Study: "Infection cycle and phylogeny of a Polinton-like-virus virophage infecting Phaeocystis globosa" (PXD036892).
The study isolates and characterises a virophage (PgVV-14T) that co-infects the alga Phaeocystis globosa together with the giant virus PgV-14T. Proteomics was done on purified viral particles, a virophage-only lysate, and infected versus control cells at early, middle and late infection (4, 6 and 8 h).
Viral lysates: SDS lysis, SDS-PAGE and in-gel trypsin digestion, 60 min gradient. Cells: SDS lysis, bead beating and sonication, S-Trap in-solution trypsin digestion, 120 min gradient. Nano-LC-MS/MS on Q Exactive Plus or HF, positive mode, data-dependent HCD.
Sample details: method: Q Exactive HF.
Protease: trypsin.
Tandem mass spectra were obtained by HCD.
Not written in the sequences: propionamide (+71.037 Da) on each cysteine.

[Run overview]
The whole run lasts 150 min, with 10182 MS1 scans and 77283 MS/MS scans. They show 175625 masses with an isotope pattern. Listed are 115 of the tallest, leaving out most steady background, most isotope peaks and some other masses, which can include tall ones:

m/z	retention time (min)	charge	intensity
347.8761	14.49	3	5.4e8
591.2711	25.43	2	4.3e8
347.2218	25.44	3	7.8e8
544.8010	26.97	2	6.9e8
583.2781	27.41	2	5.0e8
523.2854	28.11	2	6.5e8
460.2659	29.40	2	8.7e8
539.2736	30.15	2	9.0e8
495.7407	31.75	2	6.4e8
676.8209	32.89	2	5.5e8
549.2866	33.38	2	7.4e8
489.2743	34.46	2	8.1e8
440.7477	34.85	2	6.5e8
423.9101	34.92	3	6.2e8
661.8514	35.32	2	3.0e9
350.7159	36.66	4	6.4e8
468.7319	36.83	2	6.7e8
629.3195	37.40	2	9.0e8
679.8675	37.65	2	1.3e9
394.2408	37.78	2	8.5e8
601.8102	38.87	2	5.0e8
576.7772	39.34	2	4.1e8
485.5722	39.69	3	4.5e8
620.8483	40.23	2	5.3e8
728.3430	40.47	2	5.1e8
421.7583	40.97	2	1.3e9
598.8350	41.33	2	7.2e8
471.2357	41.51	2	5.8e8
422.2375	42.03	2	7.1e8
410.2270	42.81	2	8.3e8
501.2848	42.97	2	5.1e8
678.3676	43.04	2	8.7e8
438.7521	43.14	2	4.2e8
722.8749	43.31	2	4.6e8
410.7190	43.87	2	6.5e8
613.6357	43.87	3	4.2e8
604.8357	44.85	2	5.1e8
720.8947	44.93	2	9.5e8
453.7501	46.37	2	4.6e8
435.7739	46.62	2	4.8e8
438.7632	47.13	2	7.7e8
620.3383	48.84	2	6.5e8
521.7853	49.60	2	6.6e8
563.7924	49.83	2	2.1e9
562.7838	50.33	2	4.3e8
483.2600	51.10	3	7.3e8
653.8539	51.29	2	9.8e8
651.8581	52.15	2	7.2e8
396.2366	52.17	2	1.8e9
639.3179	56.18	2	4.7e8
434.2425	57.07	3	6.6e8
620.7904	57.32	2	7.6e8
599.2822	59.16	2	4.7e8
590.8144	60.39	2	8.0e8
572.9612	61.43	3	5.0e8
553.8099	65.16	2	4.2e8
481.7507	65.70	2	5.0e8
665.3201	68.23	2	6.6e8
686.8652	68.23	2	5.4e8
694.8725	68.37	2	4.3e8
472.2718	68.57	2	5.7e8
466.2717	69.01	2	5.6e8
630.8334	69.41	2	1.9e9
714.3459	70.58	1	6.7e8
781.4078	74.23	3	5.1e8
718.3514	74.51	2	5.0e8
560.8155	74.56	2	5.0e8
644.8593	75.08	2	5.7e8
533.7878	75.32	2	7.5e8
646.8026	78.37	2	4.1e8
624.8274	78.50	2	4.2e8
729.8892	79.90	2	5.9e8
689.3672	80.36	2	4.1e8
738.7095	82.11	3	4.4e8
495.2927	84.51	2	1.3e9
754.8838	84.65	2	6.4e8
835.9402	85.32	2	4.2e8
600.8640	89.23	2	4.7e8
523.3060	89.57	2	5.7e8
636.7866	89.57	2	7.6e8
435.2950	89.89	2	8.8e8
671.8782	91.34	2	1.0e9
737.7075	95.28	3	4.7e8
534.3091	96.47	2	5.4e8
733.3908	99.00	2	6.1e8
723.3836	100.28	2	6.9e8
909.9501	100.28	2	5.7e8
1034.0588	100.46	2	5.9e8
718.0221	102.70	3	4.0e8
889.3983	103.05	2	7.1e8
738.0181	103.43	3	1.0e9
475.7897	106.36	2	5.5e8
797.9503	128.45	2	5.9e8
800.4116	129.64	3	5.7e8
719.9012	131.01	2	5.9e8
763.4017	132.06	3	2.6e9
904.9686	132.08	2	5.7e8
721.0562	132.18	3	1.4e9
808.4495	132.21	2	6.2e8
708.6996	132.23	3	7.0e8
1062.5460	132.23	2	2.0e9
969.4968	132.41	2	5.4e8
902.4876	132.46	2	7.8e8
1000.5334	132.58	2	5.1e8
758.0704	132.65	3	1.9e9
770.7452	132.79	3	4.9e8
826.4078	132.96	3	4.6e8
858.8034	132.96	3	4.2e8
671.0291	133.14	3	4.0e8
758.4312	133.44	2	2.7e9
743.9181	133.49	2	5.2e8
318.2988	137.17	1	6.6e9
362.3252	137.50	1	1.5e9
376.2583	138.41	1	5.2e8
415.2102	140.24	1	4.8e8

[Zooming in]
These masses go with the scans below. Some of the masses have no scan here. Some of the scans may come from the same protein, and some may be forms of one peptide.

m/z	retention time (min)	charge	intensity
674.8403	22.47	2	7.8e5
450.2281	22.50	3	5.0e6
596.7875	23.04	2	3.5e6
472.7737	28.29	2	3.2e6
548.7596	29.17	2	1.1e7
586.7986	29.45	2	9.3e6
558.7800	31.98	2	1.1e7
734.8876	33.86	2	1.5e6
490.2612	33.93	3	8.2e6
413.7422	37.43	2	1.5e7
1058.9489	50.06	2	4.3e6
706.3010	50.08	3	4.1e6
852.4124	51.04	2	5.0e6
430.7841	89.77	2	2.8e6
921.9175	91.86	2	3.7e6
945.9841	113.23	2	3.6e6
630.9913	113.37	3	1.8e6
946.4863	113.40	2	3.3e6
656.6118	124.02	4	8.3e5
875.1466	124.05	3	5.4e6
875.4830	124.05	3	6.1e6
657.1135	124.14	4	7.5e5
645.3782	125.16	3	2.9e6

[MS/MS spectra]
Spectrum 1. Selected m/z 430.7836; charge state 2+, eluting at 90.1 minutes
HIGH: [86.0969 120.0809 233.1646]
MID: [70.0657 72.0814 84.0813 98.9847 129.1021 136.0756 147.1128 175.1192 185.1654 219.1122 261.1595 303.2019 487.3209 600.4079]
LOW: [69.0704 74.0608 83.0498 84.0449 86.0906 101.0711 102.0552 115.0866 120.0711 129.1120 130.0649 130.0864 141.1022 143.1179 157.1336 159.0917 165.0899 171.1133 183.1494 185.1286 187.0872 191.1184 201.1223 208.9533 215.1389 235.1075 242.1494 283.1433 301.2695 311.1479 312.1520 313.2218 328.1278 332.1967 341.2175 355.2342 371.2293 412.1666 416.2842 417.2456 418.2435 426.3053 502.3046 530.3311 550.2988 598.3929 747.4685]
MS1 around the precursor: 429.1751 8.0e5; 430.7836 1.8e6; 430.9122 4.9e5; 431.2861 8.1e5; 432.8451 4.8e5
ID: IFLALGVK (confidence 99%)
Protein: Myosin motor domain-containing protein (PANT1444_LOCUS8416, A0A7S0HLT6, Phaeocystis antarctica)
Peak assignments:
86.10  Imm-L/I
120.08  Imm-F
233.16  a2
72.08  Imm-V
84.08  Imm-K-NH3
129.10  y1-H2O
600.41  y6
261.16  b2
147.11  y1
487.32  y5
303.20  y3
416.28  y4
747.47  y7
157.13  int. LA-CO
130.09  y1-NH3
332.20  int. FLA
341.22  int. ALGV
185.13  int. LA
242.15  int. ALG
143.12  int. LG-CO
355.23  int. LALG
171.11  int. LG

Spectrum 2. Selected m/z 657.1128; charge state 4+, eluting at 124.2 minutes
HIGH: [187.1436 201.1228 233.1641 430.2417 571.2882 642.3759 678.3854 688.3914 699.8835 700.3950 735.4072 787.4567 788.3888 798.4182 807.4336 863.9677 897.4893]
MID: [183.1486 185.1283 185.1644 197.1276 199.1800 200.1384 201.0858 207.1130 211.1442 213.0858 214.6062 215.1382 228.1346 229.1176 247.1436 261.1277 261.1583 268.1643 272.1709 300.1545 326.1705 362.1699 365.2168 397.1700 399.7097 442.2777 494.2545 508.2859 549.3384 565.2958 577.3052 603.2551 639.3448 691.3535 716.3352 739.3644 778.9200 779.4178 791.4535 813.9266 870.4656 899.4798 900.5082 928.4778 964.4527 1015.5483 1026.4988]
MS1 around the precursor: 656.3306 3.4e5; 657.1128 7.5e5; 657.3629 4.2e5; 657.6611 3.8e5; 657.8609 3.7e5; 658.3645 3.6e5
ID: VPAVGM(+15.99)LNVIGSADGELATTLRPVAR selected as M+2 (confidence 90%)
Protein: phosphoribosylaminoimidazole carboxylase (PANT1444_LOCUS3133, A0A7S0E463, Phaeocystis antarctica)
Peak assignments:
807.43  y16++
798.42  b8
897.49  b9
642.38  y12++
699.88  y13++
863.97  y17++
735.41  y14++
571.29  b6
779.42  y15++ isotope
228.13  int. AVG
268.16  b3
197.13  b2
778.92  y15++
549.34  y10++
442.28  y4
300.15  int. GEL

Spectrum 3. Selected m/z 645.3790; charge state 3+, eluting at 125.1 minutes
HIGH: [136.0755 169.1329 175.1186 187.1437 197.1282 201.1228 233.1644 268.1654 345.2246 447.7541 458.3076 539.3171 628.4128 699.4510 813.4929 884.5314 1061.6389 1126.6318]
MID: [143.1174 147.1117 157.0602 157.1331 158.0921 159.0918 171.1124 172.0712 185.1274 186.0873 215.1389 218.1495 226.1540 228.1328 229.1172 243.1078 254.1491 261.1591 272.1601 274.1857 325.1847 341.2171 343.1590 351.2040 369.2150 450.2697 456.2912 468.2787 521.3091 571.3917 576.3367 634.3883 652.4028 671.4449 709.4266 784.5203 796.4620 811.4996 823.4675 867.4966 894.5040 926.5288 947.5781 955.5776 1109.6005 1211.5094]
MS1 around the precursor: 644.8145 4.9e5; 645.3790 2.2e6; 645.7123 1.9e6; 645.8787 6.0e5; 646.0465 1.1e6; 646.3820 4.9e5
ID: GVPVATVAIGNAANAGLLAVR (confidence 99%)
Protein: phosphoribosylaminoimidazole carboxylase (PANT1444_LOCUS3133, A0A7S0E463, Phaeocystis antarctica)
Peak assignments:
628.41  y6
813.49  y8
884.53  y9
539.32  int. PVATVA
458.31  y4
699.45  y7
175.12  y1
201.12  int. TV
169.13  int. VP-CO
345.22  y3
1126.63  y12
197.13  int. VP
268.17  int. PVA
254.15  b3
158.09  y1-NH3
143.12  int. VA-CO
571.39  y5
243.11  int. GNA
369.22  int. PVAT
172.07  int. GN
274.19  y2
867.50  y9-NH3
186.09  int. NA
171.11  int. VA
468.28  int. PVATV
272.16  int. VAT
157.13  int. AI-CO
341.22  int. VAIG
796.46  y8-NH3
226.15  a3
185.13  int. AI
1109.60  y12-NH3

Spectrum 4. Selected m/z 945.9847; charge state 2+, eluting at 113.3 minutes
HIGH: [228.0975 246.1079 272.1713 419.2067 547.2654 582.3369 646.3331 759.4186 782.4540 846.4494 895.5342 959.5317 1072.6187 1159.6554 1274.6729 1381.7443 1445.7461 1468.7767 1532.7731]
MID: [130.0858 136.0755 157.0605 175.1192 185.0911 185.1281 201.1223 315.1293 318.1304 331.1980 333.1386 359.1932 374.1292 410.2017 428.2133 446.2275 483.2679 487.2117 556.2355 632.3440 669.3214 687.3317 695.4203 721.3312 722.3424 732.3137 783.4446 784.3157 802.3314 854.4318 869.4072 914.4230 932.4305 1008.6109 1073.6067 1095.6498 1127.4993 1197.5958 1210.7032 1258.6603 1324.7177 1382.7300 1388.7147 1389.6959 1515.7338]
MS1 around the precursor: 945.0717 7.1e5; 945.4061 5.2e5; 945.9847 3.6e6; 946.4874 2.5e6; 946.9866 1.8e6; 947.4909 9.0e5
ID: SSALSGNDSLLSIVQM(+15.99)PR (confidence 99%)
Protein: phosphoribosylaminoimidazole carboxylase (PANT1444_LOCUS3133, A0A7S0E463, Phaeocystis antarctica)
Peak assignments:
846.45  y7
228.10  b3-H2O
959.53  y8
646.33  y5
1532.77  y14
246.11  b3
272.17  y2
782.45  y7-CH4SO
1445.75  y13
547.27  y4
895.53  y8-CH4SO
759.42  y6
1159.66  y10
1468.78  y14-CH4SO
582.34  y5-CH4SO
419.21  y3
1381.74  y13-CH4SO
1274.67  y11
1072.62  y9
175.12  y1
1095.65  y10-CH4SO
1388.71  y12
331.20  a4
695.42  y6-CH4SO
157.06  b2-H2O
201.12  int. LS
483.27  y4-CH4SO
359.19  b4
374.13  int. SGND
446.23  b5
1324.72  y12-CH4SO
914.42  b10-H2O
428.21  b5-H2O
1515.73  y14-NH3
732.31  b8
185.13  int. AL
932.43  b10

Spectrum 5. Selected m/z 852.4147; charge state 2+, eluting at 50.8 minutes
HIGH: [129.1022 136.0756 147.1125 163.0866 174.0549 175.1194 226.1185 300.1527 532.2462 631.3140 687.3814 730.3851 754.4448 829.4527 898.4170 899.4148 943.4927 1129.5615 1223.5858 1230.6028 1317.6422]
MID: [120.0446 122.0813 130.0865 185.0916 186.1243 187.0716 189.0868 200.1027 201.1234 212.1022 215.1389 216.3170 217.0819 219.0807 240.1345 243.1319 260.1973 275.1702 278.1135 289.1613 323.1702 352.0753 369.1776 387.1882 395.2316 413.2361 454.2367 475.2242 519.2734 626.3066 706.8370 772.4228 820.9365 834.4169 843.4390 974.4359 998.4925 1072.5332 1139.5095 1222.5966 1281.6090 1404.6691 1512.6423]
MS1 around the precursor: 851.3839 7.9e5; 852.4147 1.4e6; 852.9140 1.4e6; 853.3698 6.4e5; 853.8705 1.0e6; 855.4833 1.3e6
ID: ADLSSTGENVVVGGENR (confidence 99%)
Protein: Uncharacterized protein (PANT1444_LOCUS21376, A0A7S0NGJ7, Phaeocystis antarctica)
Peak assignments:
532.25  y5
631.31  y6
730.39  y7
1129.56  y11
1317.64  y13
1230.60  y12
943.49  y9
175.12  y1
829.45  y8
300.15  b3
1404.67  y14
1072.53  y10
289.16  y2
974.44  b10
201.12  int. LS
387.19  b4
475.22  y4
187.07  b2
369.18  b4-H2O
189.09  int. ST

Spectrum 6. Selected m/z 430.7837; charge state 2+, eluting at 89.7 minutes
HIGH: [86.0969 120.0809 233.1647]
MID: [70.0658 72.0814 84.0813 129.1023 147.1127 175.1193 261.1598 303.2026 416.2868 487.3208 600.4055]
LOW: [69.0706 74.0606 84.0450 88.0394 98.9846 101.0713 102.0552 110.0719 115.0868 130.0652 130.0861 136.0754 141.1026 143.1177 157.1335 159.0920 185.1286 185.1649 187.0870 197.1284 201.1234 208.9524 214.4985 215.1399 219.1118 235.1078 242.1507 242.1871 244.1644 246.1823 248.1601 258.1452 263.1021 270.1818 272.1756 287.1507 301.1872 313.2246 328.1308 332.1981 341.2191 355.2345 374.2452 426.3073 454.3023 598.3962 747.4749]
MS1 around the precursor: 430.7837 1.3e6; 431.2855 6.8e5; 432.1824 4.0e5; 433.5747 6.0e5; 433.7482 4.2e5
Same precursor as scan 1 and at about the same time. Shared peaks include that scan's b2, y1, y3, y4, y5, y6 and y7.
ID: IFLALGVK (confidence 99%)
Protein: Myosin motor domain-containing protein (PANT1444_LOCUS8416, A0A7S0HLT6, Phaeocystis antarctica)
Peak assignments:
86.10  Imm-L/I
120.08  Imm-F
233.16  a2
72.08  Imm-V
600.41  y6
261.16  b2
84.08  Imm-K-NH3
129.10  y1-H2O
147.11  y1
487.32  y5
303.20  y3
416.29  y4
747.47  y7
341.22  int. ALGV
130.09  y1-NH3
355.23  int. LALG
157.13  int. LA-CO
332.20  int. FLA
185.13  int. LA
246.18  y2
242.15  int. ALG
244.16  y5++
270.18  int. LGV
374.25  b3

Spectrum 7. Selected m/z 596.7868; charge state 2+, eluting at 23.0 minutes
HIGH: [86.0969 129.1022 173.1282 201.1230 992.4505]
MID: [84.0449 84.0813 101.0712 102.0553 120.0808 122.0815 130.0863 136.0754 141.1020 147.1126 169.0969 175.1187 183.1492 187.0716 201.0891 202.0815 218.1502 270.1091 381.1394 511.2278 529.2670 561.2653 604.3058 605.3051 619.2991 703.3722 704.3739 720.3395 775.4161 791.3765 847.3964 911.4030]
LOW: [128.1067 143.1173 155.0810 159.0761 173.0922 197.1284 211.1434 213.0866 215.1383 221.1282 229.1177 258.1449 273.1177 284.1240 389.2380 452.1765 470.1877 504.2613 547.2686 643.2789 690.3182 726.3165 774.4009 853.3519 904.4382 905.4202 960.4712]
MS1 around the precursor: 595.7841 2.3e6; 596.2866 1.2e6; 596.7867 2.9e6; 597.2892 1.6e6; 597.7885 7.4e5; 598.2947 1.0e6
ID: TVSNATDDLEK (confidence 99%)
Protein: Myosin motor domain-containing protein (PANT1444_LOCUS8416, A0A7S0HLT6, Phaeocystis antarctica)
Peak assignments:
173.13  a2
992.45  y9
86.10  Imm-L/I
129.10  y1-H2O
201.12  b2
84.08  Imm-K-NH3
147.11  y1
720.34  y6
791.38  y7
102.06  Imm-E
202.08  int. SN
84.04  Imm-E-H2O
130.09  y1-NH3
905.42  y8
173.09  int. AT
504.26  y4
389.24  y3
258.14  y2-H2O
155.08  int. AT-H2O
273.12  int. SNA
229.12  int. DL

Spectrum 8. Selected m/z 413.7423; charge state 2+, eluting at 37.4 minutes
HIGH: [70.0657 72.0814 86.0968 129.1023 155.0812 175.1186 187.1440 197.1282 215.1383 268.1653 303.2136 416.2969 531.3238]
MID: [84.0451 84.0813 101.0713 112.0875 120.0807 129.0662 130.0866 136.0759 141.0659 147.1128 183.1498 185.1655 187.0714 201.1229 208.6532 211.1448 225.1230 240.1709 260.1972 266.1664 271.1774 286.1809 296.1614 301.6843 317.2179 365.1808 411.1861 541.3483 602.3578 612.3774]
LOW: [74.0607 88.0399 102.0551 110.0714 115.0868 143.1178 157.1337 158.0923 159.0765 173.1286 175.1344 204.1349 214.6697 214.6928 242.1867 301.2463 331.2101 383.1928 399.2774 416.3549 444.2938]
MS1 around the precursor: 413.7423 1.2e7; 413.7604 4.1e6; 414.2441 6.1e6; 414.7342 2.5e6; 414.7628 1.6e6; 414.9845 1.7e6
ID: (-17.03)-QLADIKR (confidence 25%); (-17.03)-QALDIKR (confidence 15%)
The order of two neighbouring residues is in doubt.
Peak assignments (first sequence):
86.10  Imm-L/I
197.13  a2
416.30  y3
175.12  y1
303.21  y2
268.17  a3
531.32  y4
84.08  Imm-K-NH3
602.36  y5
411.19  b4
301.68  y5++
187.07  int. AD
225.12  b2
296.16  b3
84.05  a1
266.17  y4++
112.09  Imm-R-NH3
101.07  Imm-Q
159.08  int. AD-CO
88.04  Imm-D
158.09  y1-NH3
242.19  int. IK
383.19  a4

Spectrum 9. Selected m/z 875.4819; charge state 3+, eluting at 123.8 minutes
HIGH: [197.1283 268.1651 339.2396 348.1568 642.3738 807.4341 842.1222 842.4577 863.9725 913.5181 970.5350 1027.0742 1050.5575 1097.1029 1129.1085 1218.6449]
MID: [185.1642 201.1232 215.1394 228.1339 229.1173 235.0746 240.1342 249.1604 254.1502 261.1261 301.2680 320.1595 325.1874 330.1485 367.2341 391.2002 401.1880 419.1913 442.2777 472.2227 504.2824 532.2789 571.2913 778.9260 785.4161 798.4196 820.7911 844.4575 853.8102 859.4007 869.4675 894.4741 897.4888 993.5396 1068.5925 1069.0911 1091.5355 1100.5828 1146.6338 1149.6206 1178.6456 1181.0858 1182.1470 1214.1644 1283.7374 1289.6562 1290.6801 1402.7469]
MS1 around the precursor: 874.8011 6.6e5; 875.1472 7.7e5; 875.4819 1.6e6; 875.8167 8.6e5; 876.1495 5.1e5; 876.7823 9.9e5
ID: VPAVGM(+15.99)LNVIGSADGELATTLRPVAR selected as M+1 (confidence 90%)
Protein: phosphoribosylaminoimidazole carboxylase (PANT1444_LOCUS3133, A0A7S0E463, Phaeocystis antarctica)
Peak assignments:
807.43  y16++
268.17  b3
842.46  y25+++ isotope
863.97  y17++
1129.11  y22++
642.37  y12++
970.54  y19++
1050.56  b11-NH3
1097.10  y22-CH4SO++
1027.07  y20++
842.12  y25+++
197.13  b2
913.52  y18++
339.24  a4
367.23  b4
1214.16  y24++
853.81  prec-CH4SO+++
798.42  b8
1178.65  y23++
1146.63  y23-CH4SO++
261.13  int. M(+15.99)L
1069.09  y21-CH4SO++ isotope
325.19  int. PAVG
869.47  prec-NH3+++
778.93  y15++
1283.74  y12
228.13  int. LN
571.29  b6
472.22  int. PAVGM(+15.99)
1100.58  y21++
897.49  b9
993.54  b10-NH3
215.14  int. TL
442.28  y4
1068.59  y21-CH4SO++

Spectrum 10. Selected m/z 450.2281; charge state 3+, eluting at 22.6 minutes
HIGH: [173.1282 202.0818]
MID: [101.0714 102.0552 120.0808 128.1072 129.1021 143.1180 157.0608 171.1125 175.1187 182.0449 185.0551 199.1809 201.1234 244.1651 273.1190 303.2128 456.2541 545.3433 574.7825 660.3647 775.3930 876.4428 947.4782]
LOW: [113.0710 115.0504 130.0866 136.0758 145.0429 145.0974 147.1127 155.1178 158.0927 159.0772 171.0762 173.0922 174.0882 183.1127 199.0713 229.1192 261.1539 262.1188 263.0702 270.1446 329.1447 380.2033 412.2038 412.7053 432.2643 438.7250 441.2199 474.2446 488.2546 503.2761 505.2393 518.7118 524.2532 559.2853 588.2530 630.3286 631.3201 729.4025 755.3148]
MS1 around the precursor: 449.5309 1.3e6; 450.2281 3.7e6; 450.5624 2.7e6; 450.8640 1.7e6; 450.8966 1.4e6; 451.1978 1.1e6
Relative to scan 7, the neutral mass is about 156.10 Da heavier. Shared peaks include that scan's b2. Moved by the same mass: scan 7's y1 to 303.21 (y2 here), y3 to 545.34 (y4 here), y4 to 660.36 (y5 here), y6 to 876.44 (y7 here), y7 to 947.48 (y8 here).
ID: TVSNATDDLEKR (confidence 99%)
Protein: Myosin motor domain-containing protein (PANT1444_LOCUS8416, A0A7S0HLT6, Phaeocystis antarctica)
Peak assignments:
173.13  a2
202.08  int. SN
201.12  b2
876.44  y7
175.12  y1
775.39  y6
947.48  y8
303.21  y2
660.36  y5
574.78  y10++
102.06  Imm-E
545.34  y4
273.12  int. SNA
474.24  y8++
158.09  y1-NH3
173.09  int. AT
438.73  y7++
174.09  int. SN-CO
145.10  int. AT-CO
270.14  b3-H2O
183.11  b2-H2O
229.12  int. DL

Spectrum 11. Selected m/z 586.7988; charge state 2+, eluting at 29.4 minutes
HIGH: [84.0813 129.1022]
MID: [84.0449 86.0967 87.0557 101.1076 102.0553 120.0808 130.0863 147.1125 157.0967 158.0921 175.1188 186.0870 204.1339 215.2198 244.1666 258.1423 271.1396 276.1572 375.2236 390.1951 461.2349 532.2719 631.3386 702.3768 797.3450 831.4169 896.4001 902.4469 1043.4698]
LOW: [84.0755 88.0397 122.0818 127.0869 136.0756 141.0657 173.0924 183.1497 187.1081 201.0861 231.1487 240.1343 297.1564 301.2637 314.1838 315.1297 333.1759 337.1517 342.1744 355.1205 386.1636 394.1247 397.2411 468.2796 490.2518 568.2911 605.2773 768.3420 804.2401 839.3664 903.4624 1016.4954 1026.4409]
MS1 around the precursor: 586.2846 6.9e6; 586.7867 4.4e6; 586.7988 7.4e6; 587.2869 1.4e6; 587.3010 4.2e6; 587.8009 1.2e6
ID: GVNAEAVAAGEGK (confidence 99%)
Protein: Myosin motor domain-containing protein (PANT1444_LOCUS8416, A0A7S0HLT6, Phaeocystis antarctica)
Peak assignments:
129.10  a2
84.08  Imm-K-NH3
702.38  y8
147.11  y1
271.14  b3
532.27  y6
157.10  b2
831.42  y9
631.34  y7
130.09  y1-NH3
186.09  int. NA
204.13  y2
158.09  int. NA-CO
461.23  y5
390.20  y4
102.06  Imm-E
87.06  Imm-N
84.04  Imm-E-H2O
101.11  Imm-K
902.45  y10
315.13  int. NAE
1016.50  y11
342.17  b4
333.18  y3
173.09  int. AE-CO
386.16  int. NAEA
314.18  a4
187.11  y2-NH3
201.09  int. AE

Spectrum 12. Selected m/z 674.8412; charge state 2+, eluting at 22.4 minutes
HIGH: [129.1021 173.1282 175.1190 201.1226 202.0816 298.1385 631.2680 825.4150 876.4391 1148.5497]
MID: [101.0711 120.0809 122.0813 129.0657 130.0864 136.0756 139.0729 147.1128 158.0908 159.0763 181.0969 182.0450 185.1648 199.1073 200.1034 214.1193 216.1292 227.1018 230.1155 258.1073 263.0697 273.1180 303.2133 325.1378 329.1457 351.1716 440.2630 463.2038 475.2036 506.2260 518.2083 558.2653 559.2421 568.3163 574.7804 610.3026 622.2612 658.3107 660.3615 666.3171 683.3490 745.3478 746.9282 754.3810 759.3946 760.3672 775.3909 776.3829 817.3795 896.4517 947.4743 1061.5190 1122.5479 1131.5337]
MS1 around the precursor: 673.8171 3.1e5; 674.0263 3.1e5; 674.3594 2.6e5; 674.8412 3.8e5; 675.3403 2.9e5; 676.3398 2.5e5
The same neutral mass as scan 10, at another charge and at about the same time. Shared peaks include that scan's b2, y1, y2, y5, y6, y7, y8 and y10++.
ID: TVSNATDDLEKR (confidence 99%)
Protein: Myosin motor domain-containing protein (PANT1444_LOCUS8416, A0A7S0HLT6, Phaeocystis antarctica)
Peak assignments:
173.13  a2
1148.55  y10
175.12  y1
201.12  b2
876.44  y7
947.47  y8
775.39  y6
574.78  y10++
303.21  y2
660.36  y5
1131.53  y10-NH3
1061.52  y9
666.32  prec-NH3++
158.09  y1-NH3
273.12  int. SNA

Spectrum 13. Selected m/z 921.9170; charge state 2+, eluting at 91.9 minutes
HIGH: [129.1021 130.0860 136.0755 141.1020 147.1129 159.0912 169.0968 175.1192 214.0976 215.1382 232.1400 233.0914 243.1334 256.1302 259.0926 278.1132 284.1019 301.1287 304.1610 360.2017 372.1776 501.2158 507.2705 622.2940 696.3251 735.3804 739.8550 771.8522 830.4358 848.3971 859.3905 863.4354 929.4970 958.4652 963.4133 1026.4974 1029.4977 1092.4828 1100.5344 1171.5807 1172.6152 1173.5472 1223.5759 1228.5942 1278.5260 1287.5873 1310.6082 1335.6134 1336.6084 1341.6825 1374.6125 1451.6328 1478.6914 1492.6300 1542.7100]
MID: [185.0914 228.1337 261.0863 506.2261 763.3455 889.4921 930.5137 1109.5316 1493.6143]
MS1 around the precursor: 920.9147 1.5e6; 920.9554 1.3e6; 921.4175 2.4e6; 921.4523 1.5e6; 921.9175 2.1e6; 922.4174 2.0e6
ID: WNPASNM(+15.99)YQLDFQGR (confidence 99%)
Protein: Myosin motor domain-containing protein (PANT1444_LOCUS8416, A0A7S0HLT6, Phaeocystis antarctica)
Peak assignments:
771.85  y13++
136.08  Imm-Y
159.09  Imm-W
1026.50  y8
284.10  b2-NH3
175.12  y1
507.27  y4
622.29  y5
735.38  y6
301.13  b2
1374.61  y11
1310.61  y11-CH4SO
1542.71  y13
863.44  y7
232.14  y2
739.86  y13-CH4SO++
1173.55  y9
256.13  int. PAS
1287.59  y10
1223.58  y10-CH4SO
360.20  y3
763.35  y13-NH3++
1109.53  y9-CH4SO

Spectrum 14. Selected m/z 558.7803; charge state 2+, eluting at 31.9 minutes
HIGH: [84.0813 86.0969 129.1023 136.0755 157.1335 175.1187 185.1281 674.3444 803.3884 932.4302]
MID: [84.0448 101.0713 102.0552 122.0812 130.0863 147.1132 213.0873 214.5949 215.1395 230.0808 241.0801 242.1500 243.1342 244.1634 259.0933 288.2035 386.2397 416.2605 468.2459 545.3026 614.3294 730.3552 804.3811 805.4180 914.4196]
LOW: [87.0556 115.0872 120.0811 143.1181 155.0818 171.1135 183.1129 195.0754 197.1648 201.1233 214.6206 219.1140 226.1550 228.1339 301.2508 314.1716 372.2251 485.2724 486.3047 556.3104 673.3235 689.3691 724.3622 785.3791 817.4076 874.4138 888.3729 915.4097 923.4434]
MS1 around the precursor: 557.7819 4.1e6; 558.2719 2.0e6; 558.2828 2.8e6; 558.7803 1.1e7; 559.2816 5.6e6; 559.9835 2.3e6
ID: ALEEEEQLR (confidence 99%)
Protein: Myosin motor domain-containing protein (PANT1444_LOCUS8416, A0A7S0HLT6, Phaeocystis antarctica)
Peak assignments:
86.10  Imm-L/I
157.13  a2
185.13  b2
932.43  y7
175.12  y1
803.39  y6
674.34  y5
545.30  y4
84.04  Imm-E-H2O
102.06  Imm-E
241.08  int. EE-H2O
416.26  y3
914.42  y7-H2O
288.20  y2
243.13  int. LE
259.09  int. EE
215.14  int. LE-CO
101.07  Imm-Q
242.15  int. QL
314.17  b3
785.38  y6-H2O
915.41  y7-NH3

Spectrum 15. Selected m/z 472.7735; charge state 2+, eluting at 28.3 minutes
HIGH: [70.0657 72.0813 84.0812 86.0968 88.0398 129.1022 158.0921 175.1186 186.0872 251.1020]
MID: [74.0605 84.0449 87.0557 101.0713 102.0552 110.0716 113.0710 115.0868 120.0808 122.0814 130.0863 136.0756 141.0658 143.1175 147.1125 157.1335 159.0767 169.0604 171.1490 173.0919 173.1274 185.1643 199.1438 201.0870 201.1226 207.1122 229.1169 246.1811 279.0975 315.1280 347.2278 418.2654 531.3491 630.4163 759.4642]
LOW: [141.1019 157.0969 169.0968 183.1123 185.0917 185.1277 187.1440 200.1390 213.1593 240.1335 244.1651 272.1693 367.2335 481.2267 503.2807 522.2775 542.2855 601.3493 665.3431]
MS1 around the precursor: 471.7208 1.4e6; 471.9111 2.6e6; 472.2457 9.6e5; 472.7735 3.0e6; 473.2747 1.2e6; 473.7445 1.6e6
ID: NAEVIATVK (confidence 99%)
Protein: Myosin motor domain-containing protein (PANT1444_LOCUS8416, A0A7S0HLT6, Phaeocystis antarctica)
Peak assignments:
86.10  Imm-L/I
129.10  y1-H2O
72.08  Imm-V
158.09  a2
84.08  Imm-K-NH3
186.09  b2
147.11  y1
102.06  Imm-E
531.35  y5
84.04  Imm-E-H2O
87.06  a1
418.27  y4
201.12  y4-NH3++
630.42  y6
130.09  y1-NH3
315.13  b3
347.23  y3
759.46  y7
74.06  Imm-T
246.18  y2
169.06  b2-NH3

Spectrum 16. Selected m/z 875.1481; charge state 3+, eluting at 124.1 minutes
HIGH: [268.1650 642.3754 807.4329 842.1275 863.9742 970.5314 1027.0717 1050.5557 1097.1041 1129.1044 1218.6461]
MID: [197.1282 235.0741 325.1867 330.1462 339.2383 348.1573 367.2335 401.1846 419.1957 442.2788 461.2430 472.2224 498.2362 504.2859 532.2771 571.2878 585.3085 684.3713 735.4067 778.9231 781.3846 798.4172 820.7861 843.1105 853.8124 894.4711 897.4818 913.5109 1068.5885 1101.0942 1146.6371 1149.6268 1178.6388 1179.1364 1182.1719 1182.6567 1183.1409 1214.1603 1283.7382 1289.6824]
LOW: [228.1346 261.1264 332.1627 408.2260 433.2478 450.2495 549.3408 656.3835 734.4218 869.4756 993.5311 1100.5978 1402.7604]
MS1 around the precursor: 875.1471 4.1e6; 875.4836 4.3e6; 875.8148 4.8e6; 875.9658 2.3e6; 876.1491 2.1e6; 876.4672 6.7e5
ID: VPAVGM(+15.99)LNVIGSADGELATTLRPVAR (confidence 99%)
Protein: phosphoribosylaminoimidazole carboxylase (PANT1444_LOCUS3133, A0A7S0E463, Phaeocystis antarctica)
Peak assignments:
268.17  b3
863.97  y17++
807.43  y16++
1050.56  b11-NH3
970.53  y19++
1129.10  y22++
1097.10  y22-CH4SO++
642.38  y12++
842.13  y25+++
1027.07  y20++
197.13  b2
339.24  a4
913.51  y18++
367.23  b4
1214.16  y24++
1179.14  y23++ isotope
1146.64  y23-CH4SO++
325.19  int. PAVG
853.81  prec-CH4SO+++
781.38  b8-NH3
798.42  b8
1068.59  y21-CH4SO++
1101.09  y21++ isotope
1178.64  y23++
472.22  int. PAVGM(+15.99)
1283.74  y12
897.48  b9
684.37  b7
442.28  y4
585.31  int. PAVGM(+15.99)L
778.92  y15++
735.41  y14++
571.29  b6
261.13  int. M(+15.99)L
656.38  a7
734.42  b8-CH4SO
869.48  prec-NH3+++
228.13  int. LN
549.34  y10++
1100.60  y21++

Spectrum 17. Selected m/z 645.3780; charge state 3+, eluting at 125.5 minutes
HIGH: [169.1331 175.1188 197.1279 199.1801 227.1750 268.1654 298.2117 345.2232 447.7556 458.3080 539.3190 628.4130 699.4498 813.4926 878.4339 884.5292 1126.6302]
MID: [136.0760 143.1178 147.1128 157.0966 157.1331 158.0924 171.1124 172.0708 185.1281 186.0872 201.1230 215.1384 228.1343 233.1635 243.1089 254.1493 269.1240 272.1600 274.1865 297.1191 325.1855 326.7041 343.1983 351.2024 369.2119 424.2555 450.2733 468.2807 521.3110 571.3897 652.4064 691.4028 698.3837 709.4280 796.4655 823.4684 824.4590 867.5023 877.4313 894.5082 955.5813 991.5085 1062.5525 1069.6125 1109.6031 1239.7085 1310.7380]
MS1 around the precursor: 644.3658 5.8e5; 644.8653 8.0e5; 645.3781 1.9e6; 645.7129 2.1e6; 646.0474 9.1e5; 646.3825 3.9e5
Same precursor as scan 3 and at about the same time. The peaks in common include that scan's y3, y4, y5, y6, y7, y8, y9 and y12.
ID: GVPVATVAIGNAANAGLLAVR (confidence 99%)
Protein: phosphoribosylaminoimidazole carboxylase (PANT1444_LOCUS3133, A0A7S0E463, Phaeocystis antarctica)
Peak assignments:
628.41  y6
813.49  y8
884.53  y9
699.45  y7
458.31  y4
539.32  int. PVATVA
227.18  int. LL
298.21  int. LLA
175.12  y1
169.13  int. VP-CO
345.22  y3
199.18  int. LL-CO
1126.63  y12
197.13  int. VP
268.17  int. PVA
186.09  int. NA
143.12  int. VA-CO
254.15  b3
369.21  int. PVAT
158.09  y1-NH3
571.39  y5
172.07  int. GN
274.19  y2
243.11  int. GNA
171.11  int. VA
468.28  int. PVATV
796.47  y8-NH3
867.50  y9-NH3
157.13  int. AI-CO
201.12  int. TV
1239.71  y13
343.20  int. ATVA
424.26  b5
185.13  int. AI
157.10  b2
1109.60  y12-NH3
1069.61  y11
272.16  int. VAT

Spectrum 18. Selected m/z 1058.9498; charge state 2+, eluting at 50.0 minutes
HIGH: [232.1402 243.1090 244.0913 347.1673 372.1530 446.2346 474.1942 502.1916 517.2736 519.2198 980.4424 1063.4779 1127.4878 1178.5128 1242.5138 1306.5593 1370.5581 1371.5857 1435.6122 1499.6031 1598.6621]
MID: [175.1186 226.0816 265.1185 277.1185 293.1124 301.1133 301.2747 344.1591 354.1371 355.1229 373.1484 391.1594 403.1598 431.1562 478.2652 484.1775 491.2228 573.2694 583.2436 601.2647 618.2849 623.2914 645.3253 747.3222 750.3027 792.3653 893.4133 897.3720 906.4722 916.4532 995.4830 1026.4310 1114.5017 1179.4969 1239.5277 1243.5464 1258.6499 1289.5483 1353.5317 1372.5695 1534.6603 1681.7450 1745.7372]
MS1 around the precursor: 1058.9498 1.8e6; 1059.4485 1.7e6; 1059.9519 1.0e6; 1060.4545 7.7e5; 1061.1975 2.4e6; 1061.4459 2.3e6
ID: AGNEFVEQDM(+15.99)STM(+15.99)QAVDGR (confidence 99%)
Protein: Myosin motor domain-containing protein (PANT1444_LOCUS8416, A0A7S0HLT6, Phaeocystis antarctica)
Peak assignments:
232.14  y2
347.17  y3
1435.61  y13-CH4SO
1499.60  y13
980.44  y9
372.15  b4
1178.51  y11-CH4SO
517.27  y5
1242.51  y11
519.22  b5
1370.56  y12
1306.56  y12-CH4SO
446.23  y4
502.19  b5-NH3
1598.66  y14
1127.49  y10
244.09  int. NE
243.11  b3
1063.48  y10-CH4SO
893.41  y8
491.22  a5
645.33  y6
175.12  y1
601.26  b6-NH3
792.37  y7
1681.75  y15-CH4SO
391.16  int. NEF
1745.74  y15
355.12  b4-NH3
618.28  b6
1353.53  y12-NH3
373.15  int. NEF-H2O
747.32  b7
354.14  b4-H2O
301.11  int. GNE
277.12  int. EF
226.08  b3-NH3
750.30  y13++

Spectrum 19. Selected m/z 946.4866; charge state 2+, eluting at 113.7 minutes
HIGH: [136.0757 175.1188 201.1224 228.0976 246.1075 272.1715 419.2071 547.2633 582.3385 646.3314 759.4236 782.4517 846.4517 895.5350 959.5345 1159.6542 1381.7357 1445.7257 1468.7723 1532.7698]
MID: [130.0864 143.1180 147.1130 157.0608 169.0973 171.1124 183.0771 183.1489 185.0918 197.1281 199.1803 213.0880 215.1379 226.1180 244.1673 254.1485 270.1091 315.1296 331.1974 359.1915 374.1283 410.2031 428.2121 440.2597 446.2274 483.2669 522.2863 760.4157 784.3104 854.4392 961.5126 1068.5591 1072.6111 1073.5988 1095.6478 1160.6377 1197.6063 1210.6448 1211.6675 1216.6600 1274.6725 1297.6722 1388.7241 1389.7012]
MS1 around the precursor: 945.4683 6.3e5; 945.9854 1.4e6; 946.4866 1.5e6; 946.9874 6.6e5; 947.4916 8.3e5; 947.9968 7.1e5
ID: SSALSGNDSLLSIVQM(+15.99)PR selected as M+1 (confidence 99%)
Protein: phosphoribosylaminoimidazole carboxylase (PANT1444_LOCUS3133, A0A7S0E463, Phaeocystis antarctica)
Peak assignments:
846.45  y7
228.10  b3-H2O
959.53  y8
646.33  y5
272.17  y2
246.11  b3
547.26  y4
782.45  y7-CH4SO
1532.77  y14
175.12  y1
1445.73  y13
1159.65  y10
1468.77  y14-CH4SO
419.21  y3
759.42  y6
895.54  y8-CH4SO
582.34  y5-CH4SO
1381.74  y13-CH4SO
201.12  int. LS
1095.65  y10-CH4SO
1072.61  y9
157.06  b2-H2O
1274.67  y11
483.27  y4-CH4SO
359.19  b4
1388.72  y12
331.20  a4
446.23  b5
428.21  b5-H2O
374.13  int. SGND

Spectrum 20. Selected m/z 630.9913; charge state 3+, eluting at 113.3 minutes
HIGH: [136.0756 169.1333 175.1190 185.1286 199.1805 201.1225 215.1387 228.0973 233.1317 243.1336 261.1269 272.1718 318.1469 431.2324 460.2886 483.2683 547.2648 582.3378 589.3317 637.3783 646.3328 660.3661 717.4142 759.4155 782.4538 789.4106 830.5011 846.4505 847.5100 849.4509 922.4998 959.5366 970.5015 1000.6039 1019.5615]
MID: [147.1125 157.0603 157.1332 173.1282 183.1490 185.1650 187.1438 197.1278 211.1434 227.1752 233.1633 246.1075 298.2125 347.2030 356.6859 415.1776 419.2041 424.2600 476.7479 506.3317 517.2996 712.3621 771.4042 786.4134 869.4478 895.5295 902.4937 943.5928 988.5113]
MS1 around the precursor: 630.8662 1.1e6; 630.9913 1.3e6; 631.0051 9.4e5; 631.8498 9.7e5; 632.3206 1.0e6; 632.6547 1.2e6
The same neutral mass as scan 4, in a different charge state and at about the same time. Shared peaks include that scan's y1, y2, y3, y4, y5, y6, y7 and y8.
ID: SSALSGNDSLLSIVQM(+15.99)PR (confidence 99%)
Protein: phosphoribosylaminoimidazole carboxylase (PANT1444_LOCUS3133, A0A7S0E463, Phaeocystis antarctica)
Peak assignments:
646.33  y5
272.17  y2
846.45  y7
782.45  y7-CH4SO
547.26  y4
228.10  b3-H2O
582.34  y5-CH4SO
175.12  y1
483.27  y4-CH4SO
759.42  y6
959.54  y8
246.11  b3
157.06  b2-H2O
419.20  y3
895.53  y8-CH4SO

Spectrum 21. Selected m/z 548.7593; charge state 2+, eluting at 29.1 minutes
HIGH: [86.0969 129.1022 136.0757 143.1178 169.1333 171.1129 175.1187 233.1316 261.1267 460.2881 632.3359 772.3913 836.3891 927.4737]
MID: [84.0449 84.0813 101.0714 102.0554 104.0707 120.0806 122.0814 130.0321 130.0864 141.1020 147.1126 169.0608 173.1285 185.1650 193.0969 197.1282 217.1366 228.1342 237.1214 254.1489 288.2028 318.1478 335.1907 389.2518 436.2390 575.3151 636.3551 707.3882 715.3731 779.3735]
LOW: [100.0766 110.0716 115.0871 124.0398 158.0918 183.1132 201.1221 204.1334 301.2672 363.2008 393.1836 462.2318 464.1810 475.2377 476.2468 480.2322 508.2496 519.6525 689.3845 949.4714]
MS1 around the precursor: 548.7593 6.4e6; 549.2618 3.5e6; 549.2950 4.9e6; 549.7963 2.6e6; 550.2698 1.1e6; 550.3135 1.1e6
ID: M(+15.99)LGM(+15.99)GDATLR (confidence 99%)
Protein: phosphoribosylaminoimidazole carboxylase (PANT1444_LOCUS3133, A0A7S0E463, Phaeocystis antarctica)
Peak assignments:
233.13  a2
772.39  y8-CH4SO
86.10  Imm-L/I
836.39  y8
632.34  y6
261.13  b2
175.12  y1
460.29  y4
715.37  y7-CH4SO
318.15  b3
779.37  y7
197.13  b2-CH4SO
575.32  y5
288.20  y2
389.25  y3
254.15  b3-CH4SO
949.47  y9
475.24  y9++
158.09  y1-NH3

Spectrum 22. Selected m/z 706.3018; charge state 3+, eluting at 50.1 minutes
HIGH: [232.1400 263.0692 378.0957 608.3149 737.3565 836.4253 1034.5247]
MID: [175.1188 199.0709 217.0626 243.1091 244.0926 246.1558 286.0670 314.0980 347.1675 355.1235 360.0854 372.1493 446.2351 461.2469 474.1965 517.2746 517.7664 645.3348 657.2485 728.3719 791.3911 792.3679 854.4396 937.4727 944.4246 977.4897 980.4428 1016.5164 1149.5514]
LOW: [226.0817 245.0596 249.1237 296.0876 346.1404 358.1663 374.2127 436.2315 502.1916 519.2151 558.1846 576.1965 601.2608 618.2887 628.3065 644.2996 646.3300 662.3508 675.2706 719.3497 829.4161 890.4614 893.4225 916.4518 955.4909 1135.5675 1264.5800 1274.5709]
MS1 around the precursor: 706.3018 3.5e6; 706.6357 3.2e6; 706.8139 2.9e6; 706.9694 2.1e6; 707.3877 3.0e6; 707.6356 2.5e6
The same neutral mass as scan 18, at another charge and at about the same time. Recurring here: that scan's y2, y3, y4, y5, y6, y7, y8 and y9.
ID: AGNEFVEQDM(+15.99)STM(+15.99)QAVDGR (confidence 99%)
Protein: Myosin motor domain-containing protein (PANT1444_LOCUS8416, A0A7S0HLT6, Phaeocystis antarctica)
Peak assignments:
232.14  y2
347.17  y3
517.27  y5
645.33  y6
446.24  y4
175.12  y1
792.37  y7
355.12  b4-NH3
728.37  y7-CH4SO
372.15  b4
980.44  y9
243.11  b3
519.22  b5
916.45  y9-CH4SO
628.31  y6-NH3
618.29  b6
226.08  b3-NH3
893.42  y8
601.26  b6-NH3
502.19  b5-NH3
829.42  y8-CH4SO
Likely interfering peptide: M(+15.99)DDPTVAFSQER, 2+, precursor 706.31. Ions: b2 263.07, b3 378.10, b5 576.20, b6 675.27, y6 737.36, y7 836.43, y8 937.47, y9 1034.52, y10 1149.55, y11 1264.58

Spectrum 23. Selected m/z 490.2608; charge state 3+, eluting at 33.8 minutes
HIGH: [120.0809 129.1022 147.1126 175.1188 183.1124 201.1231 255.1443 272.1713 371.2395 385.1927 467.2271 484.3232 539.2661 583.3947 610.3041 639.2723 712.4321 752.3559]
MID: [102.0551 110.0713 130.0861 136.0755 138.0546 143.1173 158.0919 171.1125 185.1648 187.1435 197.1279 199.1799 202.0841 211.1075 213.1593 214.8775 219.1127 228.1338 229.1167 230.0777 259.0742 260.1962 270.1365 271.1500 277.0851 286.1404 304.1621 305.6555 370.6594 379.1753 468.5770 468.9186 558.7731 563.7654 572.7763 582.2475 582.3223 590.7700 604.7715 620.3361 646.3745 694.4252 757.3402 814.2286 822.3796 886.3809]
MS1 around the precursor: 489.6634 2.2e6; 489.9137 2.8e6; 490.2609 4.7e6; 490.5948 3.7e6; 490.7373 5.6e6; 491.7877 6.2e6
ID: NRNPGAM(+15.99)EVIVPR (confidence 99%)
Protein: Myosin motor domain-containing protein (PANT1444_LOCUS8416, A0A7S0HLT6, Phaeocystis antarctica)
Peak assignments:
484.32  y4
610.30  b6
175.12  y1
583.39  y5
272.17  y2
712.43  y6
371.24  y3
385.19  b3
539.27  b5
255.14  y2-NH3
886.38  b8
102.06  Imm-E
271.15  b2
757.34  b7
379.18  b7++
694.43  y6-H2O
305.66  b6++
158.09  y1-NH3
822.38  b8-CH4SO
370.66  b7-NH3++
270.14  b5++

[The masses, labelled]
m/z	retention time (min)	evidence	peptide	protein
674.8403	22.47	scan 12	TVSNATDDLEKR	Myosin motor domain-containing protein (A0A7S0HLT6)
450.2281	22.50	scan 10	TVSNATDDLEKR	Myosin motor domain-containing protein (A0A7S0HLT6)
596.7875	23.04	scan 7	TVSNATDDLEK	Myosin motor domain-containing protein (A0A7S0HLT6)
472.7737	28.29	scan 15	NAEVIATVK	Myosin motor domain-containing protein (A0A7S0HLT6)
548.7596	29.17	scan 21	M(+15.99)LGM(+15.99)GDATLR	phosphoribosylaminoimidazole carboxylase (A0A7S0E463)
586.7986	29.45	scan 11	GVNAEAVAAGEGK	Myosin motor domain-containing protein (A0A7S0HLT6)
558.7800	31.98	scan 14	ALEEEEQLR	Myosin motor domain-containing protein (A0A7S0HLT6)
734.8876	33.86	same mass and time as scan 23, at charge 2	NRNPGAM(+15.99)EVIVPR	Myosin motor domain-containing protein (A0A7S0HLT6)
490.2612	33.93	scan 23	NRNPGAM(+15.99)EVIVPR	Myosin motor domain-containing protein (A0A7S0HLT6)
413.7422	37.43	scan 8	(-17.03)-QLADIKR (only a guess)	-
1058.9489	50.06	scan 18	AGNEFVEQDM(+15.99)STM(+15.99)QAVDGR	Myosin motor domain-containing protein (A0A7S0HLT6)
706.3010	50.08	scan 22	AGNEFVEQDM(+15.99)STM(+15.99)QAVDGR	Myosin motor domain-containing protein (A0A7S0HLT6)
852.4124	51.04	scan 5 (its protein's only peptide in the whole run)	ADLSSTGENVVVGGENR	Uncharacterized protein (A0A7S0NGJ7) (rests on one peptide)
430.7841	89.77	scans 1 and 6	IFLALGVK	Myosin motor domain-containing protein (A0A7S0HLT6)
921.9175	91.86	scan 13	WNPASNM(+15.99)YQLDFQGR	Myosin motor domain-containing protein (A0A7S0HLT6)
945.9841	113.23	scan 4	SSALSGNDSLLSIVQM(+15.99)PR	phosphoribosylaminoimidazole carboxylase (A0A7S0E463)
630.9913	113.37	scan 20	SSALSGNDSLLSIVQM(+15.99)PR	phosphoribosylaminoimidazole carboxylase (A0A7S0E463)
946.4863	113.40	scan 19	SSALSGNDSLLSIVQM(+15.99)PR selected as M+1	phosphoribosylaminoimidazole carboxylase (A0A7S0E463)
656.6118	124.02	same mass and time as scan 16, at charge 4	VPAVGM(+15.99)LNVIGSADGELATTLRPVAR	phosphoribosylaminoimidazole carboxylase (A0A7S0E463)
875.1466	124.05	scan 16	VPAVGM(+15.99)LNVIGSADGELATTLRPVAR	phosphoribosylaminoimidazole carboxylase (A0A7S0E463)
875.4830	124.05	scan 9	VPAVGM(+15.99)LNVIGSADGELATTLRPVAR selected as M+1	phosphoribosylaminoimidazole carboxylase (A0A7S0E463)
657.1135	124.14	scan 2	VPAVGM(+15.99)LNVIGSADGELATTLRPVAR selected as M+2	phosphoribosylaminoimidazole carboxylase (A0A7S0E463)
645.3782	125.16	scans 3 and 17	GVPVATVAIGNAANAGLLAVR	phosphoribosylaminoimidazole carboxylase (A0A7S0E463)

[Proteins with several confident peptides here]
- Scans 1, 6, 7, 10, 11, 12, 13, 14, 15, 18, 22 and 23: 9 peptides of Myosin motor domain-containing protein (PANT1444_LOCUS8416, A0A7S0HLT6, Phaeocystis antarctica). These scans cover residues 113-124, 316-334, 473-481, 667-674, 815-827, 934-942, 1229-1241 and 1284-1298 of its 1358 residues.
- Scans 2, 3, 4, 9, 16, 17, 19, 20 and 21: 4 peptides of phosphoribosylaminoimidazole carboxylase (PANT1444_LOCUS3133, A0A7S0E463, Phaeocystis antarctica). These scans cover residues 2-27 and 168-216 of its 248 residues.